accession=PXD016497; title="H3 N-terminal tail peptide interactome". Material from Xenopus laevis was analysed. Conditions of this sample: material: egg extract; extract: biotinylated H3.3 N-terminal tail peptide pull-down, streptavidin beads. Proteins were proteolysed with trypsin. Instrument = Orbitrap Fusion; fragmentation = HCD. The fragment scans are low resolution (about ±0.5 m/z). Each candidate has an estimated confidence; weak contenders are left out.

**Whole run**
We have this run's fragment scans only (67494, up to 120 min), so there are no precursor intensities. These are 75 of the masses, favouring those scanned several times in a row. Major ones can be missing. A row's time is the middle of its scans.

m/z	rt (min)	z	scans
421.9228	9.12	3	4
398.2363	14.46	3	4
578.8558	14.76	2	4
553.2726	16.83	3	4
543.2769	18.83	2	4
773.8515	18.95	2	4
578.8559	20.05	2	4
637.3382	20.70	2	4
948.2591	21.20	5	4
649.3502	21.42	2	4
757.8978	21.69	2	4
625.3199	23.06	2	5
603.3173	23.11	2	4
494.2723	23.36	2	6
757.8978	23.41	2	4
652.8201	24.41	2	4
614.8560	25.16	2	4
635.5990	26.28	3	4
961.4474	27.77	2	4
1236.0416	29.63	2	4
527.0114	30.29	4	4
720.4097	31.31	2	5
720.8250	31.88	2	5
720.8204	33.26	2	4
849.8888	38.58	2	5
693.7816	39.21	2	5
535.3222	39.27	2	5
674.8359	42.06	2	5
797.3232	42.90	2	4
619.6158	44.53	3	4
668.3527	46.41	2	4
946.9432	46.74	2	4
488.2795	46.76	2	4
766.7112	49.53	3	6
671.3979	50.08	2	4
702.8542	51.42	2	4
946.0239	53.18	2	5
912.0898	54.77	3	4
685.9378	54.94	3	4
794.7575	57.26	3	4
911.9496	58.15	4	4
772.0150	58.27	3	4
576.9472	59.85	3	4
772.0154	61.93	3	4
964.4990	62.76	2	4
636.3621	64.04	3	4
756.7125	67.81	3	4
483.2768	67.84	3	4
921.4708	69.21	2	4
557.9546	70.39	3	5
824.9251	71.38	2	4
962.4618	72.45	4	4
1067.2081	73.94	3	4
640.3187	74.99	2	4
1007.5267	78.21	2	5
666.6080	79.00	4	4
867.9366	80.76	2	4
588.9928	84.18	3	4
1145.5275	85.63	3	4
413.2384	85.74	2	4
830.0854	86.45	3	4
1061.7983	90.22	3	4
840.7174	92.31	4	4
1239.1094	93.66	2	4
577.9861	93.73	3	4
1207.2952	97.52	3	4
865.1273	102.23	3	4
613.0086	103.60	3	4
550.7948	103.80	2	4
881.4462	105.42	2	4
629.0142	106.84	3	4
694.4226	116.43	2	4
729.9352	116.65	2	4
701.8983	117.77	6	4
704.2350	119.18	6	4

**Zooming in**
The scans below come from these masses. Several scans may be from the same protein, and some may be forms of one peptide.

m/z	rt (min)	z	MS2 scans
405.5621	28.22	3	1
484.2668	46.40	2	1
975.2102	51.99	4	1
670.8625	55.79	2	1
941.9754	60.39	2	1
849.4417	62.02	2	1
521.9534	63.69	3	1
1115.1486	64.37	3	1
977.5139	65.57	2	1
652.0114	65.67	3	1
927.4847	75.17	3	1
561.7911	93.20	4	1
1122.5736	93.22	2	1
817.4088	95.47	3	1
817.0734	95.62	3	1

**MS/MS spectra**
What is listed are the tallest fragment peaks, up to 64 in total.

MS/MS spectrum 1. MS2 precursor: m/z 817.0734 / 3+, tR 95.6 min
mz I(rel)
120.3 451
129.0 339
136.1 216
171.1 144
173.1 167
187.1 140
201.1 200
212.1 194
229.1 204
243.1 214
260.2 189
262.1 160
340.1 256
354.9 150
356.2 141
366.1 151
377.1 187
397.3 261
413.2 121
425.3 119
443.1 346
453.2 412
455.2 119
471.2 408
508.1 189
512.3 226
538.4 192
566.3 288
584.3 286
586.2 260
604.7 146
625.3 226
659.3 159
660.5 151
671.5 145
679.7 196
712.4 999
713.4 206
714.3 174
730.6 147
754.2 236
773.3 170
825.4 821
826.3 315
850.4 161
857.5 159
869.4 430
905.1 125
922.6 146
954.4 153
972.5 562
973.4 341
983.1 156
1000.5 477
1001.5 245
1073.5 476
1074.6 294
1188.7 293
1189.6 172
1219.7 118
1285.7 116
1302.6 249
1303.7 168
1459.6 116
Top candidate: MPNQISTLDFNDTFLSLDHLK
P(correct): 0.99
Ion assignments: 712.4 = y6, 825.4 = y7, 972.5 = y8, 1000.5 = b9, 1073.5 = y9, 120.3 = immonium F, 869.4 = b15^2, 453.2 = b4-H2O, 471.2 = b4, 443.1 = b8^2 or a4, 973.4 = y8+i, 826.3 = y7+i, 1074.6 = y9+i, 1188.7 = y10, 566.3 = b5-H2O, 584.3 = b5, 397.3 = y3, 1302.6 = y11, 1001.5 = b9+i, 754.2 = b7-H2O, 625.3 = y5, 512.3 = y4, 243.1 = y2-NH3, 713.4 = y6+i, 229.1 = b2, 201.1 = a2, 260.2 = y2, 1189.6 = y10+i, 1303.7 = y11+i, 857.5 = a8, 1459.6 = b13-H2O

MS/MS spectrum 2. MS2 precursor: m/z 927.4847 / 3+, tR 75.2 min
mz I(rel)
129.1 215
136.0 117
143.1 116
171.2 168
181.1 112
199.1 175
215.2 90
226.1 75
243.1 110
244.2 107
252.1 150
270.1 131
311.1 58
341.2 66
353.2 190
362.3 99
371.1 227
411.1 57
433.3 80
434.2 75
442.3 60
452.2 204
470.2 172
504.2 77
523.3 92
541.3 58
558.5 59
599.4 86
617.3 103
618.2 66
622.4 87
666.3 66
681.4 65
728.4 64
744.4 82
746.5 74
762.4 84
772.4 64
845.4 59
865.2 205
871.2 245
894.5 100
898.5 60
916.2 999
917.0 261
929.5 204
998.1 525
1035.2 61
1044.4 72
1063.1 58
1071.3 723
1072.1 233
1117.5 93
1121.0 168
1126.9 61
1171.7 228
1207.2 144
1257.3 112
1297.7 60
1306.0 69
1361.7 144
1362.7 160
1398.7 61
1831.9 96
Top candidate: AVPTATVFYPSDAVSTEKAVELAANTK
P(correct): 0.98
Ion assignments: 916.2 = y18^2, 1071.3 = y20^2, 871.2 = y25^3, 129.1 = y1-H2O, 171.2 = b2, 1121.0 = y21^2, 1361.7 = y13, 136.0 = immonium Y, 143.1 = a2, 1257.3 = y24^2, 617.3 = y6, 362.3 = y3, 622.4 = b7-H2O, 599.4 = y6-H2O, 433.3 = y4, 504.2 = y5, 746.5 = y7, 1044.4 = y10, 1306.0 = y25^2, 341.2 = a4, 681.4 = y13^2, 728.4 = y7-H2O, 898.5 = y9-H2O, 845.4 = y8, 541.3 = b6

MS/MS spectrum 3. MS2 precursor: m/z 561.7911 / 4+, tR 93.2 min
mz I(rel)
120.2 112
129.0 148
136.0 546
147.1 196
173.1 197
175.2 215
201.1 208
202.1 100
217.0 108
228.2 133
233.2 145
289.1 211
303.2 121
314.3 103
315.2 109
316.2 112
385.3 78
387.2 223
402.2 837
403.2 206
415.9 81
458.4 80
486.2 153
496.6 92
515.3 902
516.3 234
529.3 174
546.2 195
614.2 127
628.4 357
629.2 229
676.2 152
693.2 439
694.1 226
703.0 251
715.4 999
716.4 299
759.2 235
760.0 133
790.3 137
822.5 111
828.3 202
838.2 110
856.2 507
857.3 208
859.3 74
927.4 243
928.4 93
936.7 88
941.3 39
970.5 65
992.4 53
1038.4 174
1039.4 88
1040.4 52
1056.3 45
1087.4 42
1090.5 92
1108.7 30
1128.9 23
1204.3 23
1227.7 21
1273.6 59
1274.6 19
Top candidate: TDVAVQIISNLYHNFPEQR
P(correct): 0.99
Ion assignments: 715.4 = y18^3, 402.2 = y9^3, 136.0 = immonium Y, 703.0 = y11^2, 927.4 = y7, 759.2 = y12^2, 387.2 = b4, 175.2 = y1, 529.3 = y4, 486.2 = b5, 676.2 = y5, 790.3 = y6, 614.2 = b6, 303.2 = y2, 120.2 = immonium F, 316.2 = b3, 822.5 = b8-H2O, 217.0 = b2, 928.4 = y7+i, 1090.5 = y8

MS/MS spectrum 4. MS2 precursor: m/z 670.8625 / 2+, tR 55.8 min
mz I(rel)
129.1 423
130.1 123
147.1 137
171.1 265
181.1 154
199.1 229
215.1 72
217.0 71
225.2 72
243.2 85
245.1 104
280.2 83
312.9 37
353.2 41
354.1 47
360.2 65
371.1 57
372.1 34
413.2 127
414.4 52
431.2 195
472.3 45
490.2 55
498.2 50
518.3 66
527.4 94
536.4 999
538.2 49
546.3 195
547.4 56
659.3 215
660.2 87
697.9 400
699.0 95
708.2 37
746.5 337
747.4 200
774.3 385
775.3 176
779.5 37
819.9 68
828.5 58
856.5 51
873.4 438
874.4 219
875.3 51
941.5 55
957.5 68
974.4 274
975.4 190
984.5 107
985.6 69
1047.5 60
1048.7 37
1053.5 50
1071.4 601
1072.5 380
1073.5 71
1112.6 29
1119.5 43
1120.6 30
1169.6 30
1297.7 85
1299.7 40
Top candidate: LGVPTVDLDAQGR
P(correct): 0.99
Ion assignments: 536.4 = y10^2, 1071.4 = y10, 873.4 = y8, 774.3 = y7, 1072.5 = y10+i, 974.4 = y9, 171.1 = b2, 874.4 = y8+i, 659.3 = y6, 431.2 = y4, 546.3 = y5, 975.4 = y9+i, 775.3 = y7+i, 413.2 = y4-H2O, 527.4 = y10-H2O^2, 660.2 = y6+i, 215.1 = y2-NH3, 957.5 = y9-NH3, 360.2 = y3, 547.4 = y5+i, 1053.5 = y10-H2O

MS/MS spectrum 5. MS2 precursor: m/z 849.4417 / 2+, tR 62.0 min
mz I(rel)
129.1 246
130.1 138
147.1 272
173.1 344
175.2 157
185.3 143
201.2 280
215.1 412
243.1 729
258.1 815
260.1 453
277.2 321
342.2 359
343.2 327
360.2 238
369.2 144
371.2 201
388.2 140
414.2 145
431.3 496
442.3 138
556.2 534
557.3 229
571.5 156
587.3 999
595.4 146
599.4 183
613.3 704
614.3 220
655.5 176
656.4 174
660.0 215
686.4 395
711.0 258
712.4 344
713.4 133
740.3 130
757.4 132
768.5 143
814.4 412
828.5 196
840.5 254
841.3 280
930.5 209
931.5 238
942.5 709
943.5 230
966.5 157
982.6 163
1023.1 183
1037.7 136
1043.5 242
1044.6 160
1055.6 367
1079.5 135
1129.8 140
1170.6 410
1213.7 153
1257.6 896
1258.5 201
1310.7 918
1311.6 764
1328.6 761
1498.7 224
Top candidate: AGMQPGLTMVVGPPGTGK
P(correct): 0.99
Ion assignments: 1310.7 = y14, 1311.6 = y14+i, 942.5 = y10, 613.3 = y7, 556.2 = y6, 260.1 = b3, 814.4 = y17^2, 712.4 = y8, 147.1 = y1, 711.0 = y15-H2O^2, 840.5 = parent-H2O^2, 129.1 = b2 or y1-H2O, 1043.5 = y11, 360.2 = a4, 943.5 = y10+i, 557.3 = y6+i, 614.3 = y7+i, 371.2 = b4-NH3, 1044.6 = y11+i, 1213.7 = y13, 595.4 = y7-H2O, 388.2 = b4, 442.3 = y5-NH3, 713.4 = y8+i

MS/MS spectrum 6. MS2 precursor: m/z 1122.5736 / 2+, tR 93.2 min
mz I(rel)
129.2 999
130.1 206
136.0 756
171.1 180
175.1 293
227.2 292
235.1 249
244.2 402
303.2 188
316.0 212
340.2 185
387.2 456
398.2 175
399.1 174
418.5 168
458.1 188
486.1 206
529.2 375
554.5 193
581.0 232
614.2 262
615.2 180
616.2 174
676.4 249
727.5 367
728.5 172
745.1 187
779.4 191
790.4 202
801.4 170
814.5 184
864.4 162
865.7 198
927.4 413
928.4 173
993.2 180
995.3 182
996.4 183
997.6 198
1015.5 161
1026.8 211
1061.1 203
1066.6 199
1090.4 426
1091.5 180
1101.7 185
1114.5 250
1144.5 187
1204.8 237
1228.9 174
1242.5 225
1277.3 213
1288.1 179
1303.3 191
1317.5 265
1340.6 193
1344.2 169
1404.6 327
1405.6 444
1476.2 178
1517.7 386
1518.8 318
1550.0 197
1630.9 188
Same neutral mass as scan 3, in a different charge state and at about the same time. The peaks in common include scan 3's b5, b6, y1, y2, y4, y5, y6 and y8.
Top candidate: TDVAVQIISNLYHNFPEQR
P(correct): 0.99
Ion assignments: 136.0 = immonium Y, 387.2 = b4, 1090.4 = y8, 927.4 = y7 or b9, 1517.7 = y12, 529.2 = y4, 727.5 = b7, 1404.6 = y11, 1518.8 = y12+i, 175.1 = y1, 1317.5 = y10, 614.2 = b6, 676.4 = y5, 316.0 = b3, 486.1 = b5, 790.4 = y6, 303.2 = y2, 1630.9 = y13, 458.1 = a5, 1091.5 = y8+i, 728.5 = b7+i

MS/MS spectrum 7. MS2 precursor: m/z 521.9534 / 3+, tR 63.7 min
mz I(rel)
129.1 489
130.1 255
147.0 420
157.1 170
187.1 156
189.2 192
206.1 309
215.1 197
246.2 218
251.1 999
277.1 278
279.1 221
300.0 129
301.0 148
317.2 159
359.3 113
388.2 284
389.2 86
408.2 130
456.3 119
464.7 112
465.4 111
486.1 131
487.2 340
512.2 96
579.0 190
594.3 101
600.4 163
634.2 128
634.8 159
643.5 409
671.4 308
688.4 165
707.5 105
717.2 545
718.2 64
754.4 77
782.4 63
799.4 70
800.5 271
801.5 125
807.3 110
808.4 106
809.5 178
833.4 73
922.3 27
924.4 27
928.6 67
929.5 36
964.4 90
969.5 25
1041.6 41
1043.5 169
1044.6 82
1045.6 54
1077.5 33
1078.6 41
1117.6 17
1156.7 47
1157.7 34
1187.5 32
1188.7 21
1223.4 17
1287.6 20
Top candidate: MFEIDKEAIVAAVK
P(correct): 0.99
Ion assignments: 251.1 = a2, 717.2 = y13^2, 129.1 = y1-H2O, 147.0 = y1, 643.5 = y12^2, 487.2 = y5, 671.4 = y7, 388.2 = y4, 800.5 = y8, 279.1 = b2, 246.2 = y2, 579.0 = y11^2, 1043.5 = y10, 600.4 = y6, 634.8 = y12-NH3^2 or y12-H2O^2, 317.2 = y3, 408.2 = b3, 801.5 = y8+i, 464.7 = y9^2, 964.4 = b8, 389.2 = y4+i, 1044.6 = y10+i, 928.6 = y9, 782.4 = y8-H2O, 1156.7 = y11, 929.5 = y9+i, 1157.7 = y11+i, 1077.5 = b9

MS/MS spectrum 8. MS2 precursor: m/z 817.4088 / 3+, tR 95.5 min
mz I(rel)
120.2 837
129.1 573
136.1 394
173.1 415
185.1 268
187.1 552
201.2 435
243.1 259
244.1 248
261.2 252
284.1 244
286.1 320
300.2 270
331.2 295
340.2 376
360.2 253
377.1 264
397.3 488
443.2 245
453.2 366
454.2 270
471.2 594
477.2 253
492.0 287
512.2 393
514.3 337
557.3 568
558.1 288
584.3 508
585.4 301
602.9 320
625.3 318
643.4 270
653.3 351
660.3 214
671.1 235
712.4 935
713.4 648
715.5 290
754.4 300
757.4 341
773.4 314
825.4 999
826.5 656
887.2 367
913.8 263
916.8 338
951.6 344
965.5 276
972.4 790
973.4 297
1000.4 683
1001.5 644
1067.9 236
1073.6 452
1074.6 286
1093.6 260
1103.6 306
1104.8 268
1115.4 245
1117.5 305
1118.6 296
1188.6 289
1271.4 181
Top candidate: MPNQISTLDFNDTFLSLDHLK with an M+1 precursor
P(correct): 0.98
Ion assignments: 825.4 = y7, 712.4 = y6, 120.2 = immonium F, 972.4 = y8, 1000.4 = b9, 826.5 = y7+i, 471.2 = b4, 129.1 = y1-H2O, 584.3 = b5, 397.3 = y3, 1073.6 = y9, 201.2 = a2, 512.2 = y4, 453.2 = b4-H2O, 653.3 = b6-H2O, 625.3 = y5, 773.4 = y20^3, 754.4 = b7-H2O, 973.4 = y8+i, 1188.6 = y10, 1074.6 = y9+i, 243.1 = y2-NH3, 443.2 = a4 or b8^2, 660.3 = y17^3

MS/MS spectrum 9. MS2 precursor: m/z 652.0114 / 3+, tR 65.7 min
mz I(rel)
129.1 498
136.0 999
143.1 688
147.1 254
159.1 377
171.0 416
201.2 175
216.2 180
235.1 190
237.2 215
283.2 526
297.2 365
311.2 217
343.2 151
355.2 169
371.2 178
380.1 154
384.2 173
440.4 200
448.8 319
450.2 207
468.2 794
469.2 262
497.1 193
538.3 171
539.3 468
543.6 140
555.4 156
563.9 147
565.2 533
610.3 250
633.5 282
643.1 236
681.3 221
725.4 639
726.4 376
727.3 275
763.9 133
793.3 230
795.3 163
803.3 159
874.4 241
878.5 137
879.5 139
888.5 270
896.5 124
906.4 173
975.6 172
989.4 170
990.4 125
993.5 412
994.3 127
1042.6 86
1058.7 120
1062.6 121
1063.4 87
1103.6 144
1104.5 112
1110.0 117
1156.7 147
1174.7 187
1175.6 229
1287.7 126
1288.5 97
Top candidate: GLPAQSLLANTYWAPHSK
P(correct): 0.99
Ion assignments: 136.0 = immonium Y, 468.2 = y4, 143.1 = a2, 725.4 = y6, 129.1 = y1-H2O, 539.3 = y5, 171.0 = b2, 159.1 = immonium W, 726.4 = y6+i, 888.5 = y7, 469.2 = y4+i, 147.1 = y1, 311.2 = a4, 450.2 = b5-NH3 or y4-H2O, 1174.7 = y10, 216.2 = y2-H2O, 371.2 = y3, 989.4 = y8, 1103.6 = y9, 1287.7 = y11, 990.4 = y8+i, 1104.5 = y9+i, 1288.5 = y11+i

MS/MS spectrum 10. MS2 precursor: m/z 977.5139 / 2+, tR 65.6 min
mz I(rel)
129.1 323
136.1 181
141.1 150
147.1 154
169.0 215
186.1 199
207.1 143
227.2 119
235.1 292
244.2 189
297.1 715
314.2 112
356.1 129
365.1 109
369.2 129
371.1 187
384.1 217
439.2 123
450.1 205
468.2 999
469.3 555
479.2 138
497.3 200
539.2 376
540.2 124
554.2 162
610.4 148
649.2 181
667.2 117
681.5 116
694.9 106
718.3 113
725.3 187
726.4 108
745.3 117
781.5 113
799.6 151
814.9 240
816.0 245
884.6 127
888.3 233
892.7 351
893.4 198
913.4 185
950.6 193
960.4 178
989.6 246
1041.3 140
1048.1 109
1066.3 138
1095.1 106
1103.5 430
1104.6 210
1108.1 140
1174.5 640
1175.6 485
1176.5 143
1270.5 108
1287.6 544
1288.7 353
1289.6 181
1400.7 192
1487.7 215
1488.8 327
Same neutral mass as scan 9, in a different charge state and at about the same time. Recurring here: scan 9's y3, y4, y5, y6, y7, y9, y10 and y11.
Top candidate: GLPAQSLLANTYWAPHSK
P(correct): 0.99
Ion assignments: 468.2 = y4, 1174.5 = y10, 1287.6 = y11, 1175.6 = y10+i, 1103.5 = y9, 539.2 = y5, 1288.7 = y11+i, 892.7 = y16^2, 129.1 = y1-H2O, 888.3 = y7, 1487.7 = y13, 1104.6 = y9+i, 450.1 = b5-NH3 or y4-H2O, 1400.7 = y12, 371.1 = y3, 725.3 = y6, 136.1 = immonium Y, 554.2 = b6, 147.1 = y1, 540.2 = y5+i, 439.2 = a5, 667.2 = b7, 726.4 = y6+i

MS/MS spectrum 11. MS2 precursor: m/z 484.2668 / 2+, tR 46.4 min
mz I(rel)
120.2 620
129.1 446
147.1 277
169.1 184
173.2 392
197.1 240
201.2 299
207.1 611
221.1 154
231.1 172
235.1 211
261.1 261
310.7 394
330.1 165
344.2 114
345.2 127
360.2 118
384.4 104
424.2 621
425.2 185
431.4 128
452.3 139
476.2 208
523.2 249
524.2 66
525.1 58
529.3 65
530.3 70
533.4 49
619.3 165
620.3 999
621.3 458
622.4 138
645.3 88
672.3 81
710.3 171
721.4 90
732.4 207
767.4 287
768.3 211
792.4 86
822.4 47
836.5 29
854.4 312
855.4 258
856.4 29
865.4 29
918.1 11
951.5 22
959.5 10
Top candidate: ISFPVYGGK
P(correct): 0.99
Ion assignments: 620.3 = y6, 424.2 = y4, 120.2 = immonium F, 621.3 = y6+i, 129.1 = y1-H2O, 310.7 = y6^2, 173.2 = a2, 854.4 = y8, 201.2 = b2, 767.4 = y7, 147.1 = y1, 261.1 = y3, 523.2 = y5, 425.2 = y4+i, 330.1 = b3-H2O, 384.4 = y7^2, 524.2 = y5+i, 836.5 = y8-H2O

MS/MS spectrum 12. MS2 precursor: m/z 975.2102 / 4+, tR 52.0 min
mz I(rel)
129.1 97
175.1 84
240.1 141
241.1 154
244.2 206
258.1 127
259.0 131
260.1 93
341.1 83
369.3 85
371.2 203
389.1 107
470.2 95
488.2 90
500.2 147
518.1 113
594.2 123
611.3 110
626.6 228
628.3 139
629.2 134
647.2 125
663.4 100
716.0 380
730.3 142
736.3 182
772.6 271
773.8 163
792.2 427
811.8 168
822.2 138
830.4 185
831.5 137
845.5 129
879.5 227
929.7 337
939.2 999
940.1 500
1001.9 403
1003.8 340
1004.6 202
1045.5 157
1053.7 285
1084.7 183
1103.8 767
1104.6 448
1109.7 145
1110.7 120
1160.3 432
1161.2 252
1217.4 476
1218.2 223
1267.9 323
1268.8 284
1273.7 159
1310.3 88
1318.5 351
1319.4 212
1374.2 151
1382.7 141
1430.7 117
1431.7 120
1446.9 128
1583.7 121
Top candidate: DGSEEETEQEQTTNLTVEPHVIPNRGPYPYNQPK with an M+1 precursor
P(correct): 0.40
Lower-ranked matches: DGSEEETEQEQTTNLTVEPHVIPNRGPYPYNQ(+0.98)PK, 0.10; DGSEEETEQEQTTNLTVEPHVIPNRGPYPYN(+0.98)QPK, 0.10; DGSEEETEQEQTTN(+0.98)LTVEPHVIPNRGPYPYNQPK, 0.10
Ion assignments, assuming the first: 939.2 = y16^2, 1103.8 = y19^2, 1217.4 = y21^2, 1160.3 = y20^2, 1001.9 = b18-H2O^2, 716.0 = y12^2, 1318.5 = y23^2, 1003.8 = y17^2, 1267.9 = y22^2, 772.6 = y13^2, 879.5 = y23^3, 244.2 = y2, 371.2 = b4-H2O, 736.3 = y19^3, 811.8 = y21^3, 773.8 = y20^3, 1273.7 = b23-H2O^2, 500.2 = b5-H2O, 730.3 = b7-H2O or y19-H2O^3, 1382.7 = y24^2, 822.2 = y14^2, 845.5 = y22^3, 1446.9 = y25^2, 647.2 = b6, 1431.7 = y12+i, 1430.7 = y12, 518.1 = b5, 389.1 = b4, 129.1 = y1-H2O

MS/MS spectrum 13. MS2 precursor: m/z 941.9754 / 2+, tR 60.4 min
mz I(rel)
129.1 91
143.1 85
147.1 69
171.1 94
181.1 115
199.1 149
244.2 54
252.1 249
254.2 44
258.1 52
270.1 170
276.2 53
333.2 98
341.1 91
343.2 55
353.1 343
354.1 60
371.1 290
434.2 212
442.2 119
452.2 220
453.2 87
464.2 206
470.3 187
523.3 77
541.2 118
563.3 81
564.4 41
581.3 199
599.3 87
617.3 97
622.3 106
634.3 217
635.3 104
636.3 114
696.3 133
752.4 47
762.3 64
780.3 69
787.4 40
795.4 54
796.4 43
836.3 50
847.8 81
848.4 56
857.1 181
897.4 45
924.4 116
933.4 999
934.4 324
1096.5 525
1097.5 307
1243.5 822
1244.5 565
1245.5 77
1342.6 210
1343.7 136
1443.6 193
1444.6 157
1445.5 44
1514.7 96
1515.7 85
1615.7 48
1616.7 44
Relative to scan 2, this peptide measures about 897.50 Da lighter. The peaks in common include scan 2's b2 and b6. Moved by the same mass, divided by the ion's charge: that scan's y10 to 147.1 (y1 here), y13 to 464.2 (y4 here), y25^2 to 857.1 (y16^2 here).
Top candidate: AVPTATVFYPSDAVSTEK
P(correct): 0.99
Ion assignments: 933.4 = y9, 1243.5 = y11, 1244.5 = y11+i, 1096.5 = y10, 934.4 = y9+i, 1097.5 = y10+i, 634.3 = y6, 1342.6 = y12, 464.2 = y4, 1443.6 = y13, 857.1 = y16^2, 1444.6 = y13+i, 1343.7 = y12+i, 541.2 = b6, 622.3 = b7-H2O, 635.3 = y6+i, 617.3 = y6-NH3, 1514.7 = y14, 171.1 = b2, 129.1 = y1-H2O, 341.1 = a4, 1515.7 = y14+i, 143.1 = a2, 563.3 = y5, 523.3 = b6-H2O, 147.1 = y1, 276.2 = y2, 258.1 = y2-H2O, 836.3 = y8, 1615.7 = y15, 897.4 = y17-H2O^2, 1616.7 = y15+i, 564.4 = y5+i, 787.4 = b8

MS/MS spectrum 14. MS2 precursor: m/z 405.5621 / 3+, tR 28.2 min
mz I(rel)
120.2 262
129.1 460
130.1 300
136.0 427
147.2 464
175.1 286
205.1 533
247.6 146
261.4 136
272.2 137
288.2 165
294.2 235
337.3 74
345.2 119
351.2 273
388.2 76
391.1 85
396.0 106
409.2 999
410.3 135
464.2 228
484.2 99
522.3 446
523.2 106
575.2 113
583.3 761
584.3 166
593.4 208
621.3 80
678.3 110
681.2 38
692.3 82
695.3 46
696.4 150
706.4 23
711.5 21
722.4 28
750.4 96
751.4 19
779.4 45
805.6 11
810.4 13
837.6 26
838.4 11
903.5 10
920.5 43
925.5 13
Top candidate: RHDLVELGFK with an M+1 precursor
P(correct): 0.99
Ion assignments: 409.2 = b3, 205.1 = b3^2, 147.2 = y1, 129.1 = a1 or y1-H2O, 522.3 = b4, 351.2 = y3, 120.2 = immonium F, 294.2 = y2 or b2, 464.2 = y4, 593.4 = y5, 288.2 = y5-H2O^2, 410.3 = b3+i, 523.2 = b4+i, 750.4 = b6, 391.1 = b3-H2O, 692.3 = y6, 621.3 = b5, 722.4 = a6, 751.4 = b6+i, 805.6 = y7

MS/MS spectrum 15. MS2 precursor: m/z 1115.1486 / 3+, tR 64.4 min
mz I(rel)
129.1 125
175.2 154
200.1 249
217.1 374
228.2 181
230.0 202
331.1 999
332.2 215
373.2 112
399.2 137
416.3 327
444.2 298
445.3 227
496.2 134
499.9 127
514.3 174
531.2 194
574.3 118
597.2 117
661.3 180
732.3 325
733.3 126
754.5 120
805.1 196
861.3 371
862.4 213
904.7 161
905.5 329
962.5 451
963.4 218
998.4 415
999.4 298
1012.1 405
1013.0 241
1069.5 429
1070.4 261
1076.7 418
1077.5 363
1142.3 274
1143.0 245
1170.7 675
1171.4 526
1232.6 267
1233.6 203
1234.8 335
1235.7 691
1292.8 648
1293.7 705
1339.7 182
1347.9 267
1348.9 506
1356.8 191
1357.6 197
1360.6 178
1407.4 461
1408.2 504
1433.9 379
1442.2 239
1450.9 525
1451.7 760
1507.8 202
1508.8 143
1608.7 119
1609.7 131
Top candidate: TDNLSTQDEGMEVDAETFQYAHEASEQAAR
P(correct): 0.99
Ion assignments: 331.1 = b3, 1170.7 = y21^2, 1292.8 = y23^2, 1450.9 = y26^2, 1407.4 = y25^2, 962.5 = y17^2, 1069.5 = y10, 1076.7 = y19^2, 998.4 = y9, 1012.1 = y18^2, 217.1 = b2, 861.3 = y8, 1234.8 = y22^2, 732.3 = y7, 444.2 = b4, 999.4 = y9+i, 1142.3 = y20^2, 1232.6 = y11, 1070.4 = y10+i, 862.4 = y8+i, 1233.6 = y11+i, 805.1 = y14^2, 531.2 = b5, 1356.8 = y24^2, 228.2 = y2-H2O, 661.3 = y6, 1360.6 = y12, 514.3 = b5-NH3, 904.7 = y24^3 or y16^2, 175.2 = y1, 1609.7 = y14+i, 499.9 = y9^2, 733.3 = y7+i, 754.5 = y13^2, 1608.7 = y14, 574.3 = y5

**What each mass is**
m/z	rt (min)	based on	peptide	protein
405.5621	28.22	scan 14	RHDLVELGFK with an M+1 precursor	aqr.L
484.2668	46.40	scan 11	ISFPVYGGK	aqr.L
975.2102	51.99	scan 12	DGSEEETEQEQTTNLTVEPHVIPNRGPYPYNQPK with an M+1 precursor (only a guess)	aqr.L, if the peptide is right
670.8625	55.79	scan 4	LGVPTVDLDAQGR	aqr.L
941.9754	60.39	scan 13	AVPTATVFYPSDAVSTEK	tkt.L
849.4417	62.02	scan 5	AGMQPGLTMVVGPPGTGK	aqr.L
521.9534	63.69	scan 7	MFEIDKEAIVAAVK	tkt.L
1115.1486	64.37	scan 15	TDNLSTQDEGMEVDAETFQYAHEASEQAAR	aqr.L
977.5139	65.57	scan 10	GLPAQSLLANTYWAPHSK	aqr.L
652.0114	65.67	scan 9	GLPAQSLLANTYWAPHSK	aqr.L
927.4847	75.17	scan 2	AVPTATVFYPSDAVSTEKAVELAANTK	tkt.L
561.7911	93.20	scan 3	TDVAVQIISNLYHNFPEQR	aqr.L
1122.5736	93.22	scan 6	TDVAVQIISNLYHNFPEQR	aqr.L
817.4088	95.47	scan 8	MPNQISTLDFNDTFLSLDHLK with an M+1 precursor	aqr.L
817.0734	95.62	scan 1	MPNQISTLDFNDTFLSLDHLK	aqr.L

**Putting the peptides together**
- Scans 1, 3, 4, 5, 6, 8, 9, 10, 11, 14 and 15: 8 peptides of RNA helicase aquarius (aqr.L, A0A1L8FAT2). These scans cover residues 4-21, 691-711, 735-743, 798-834, 1032-1041, 1112-1124 and 1381-1410 of its 1566 residues. Scan 12 may belong here too.
- Scans 2, 7 and 13: 3 peptides of Transketolase (tkt.L, Q6PAD4). These scans cover residues 439-465 and 604-617 of its 627 residues.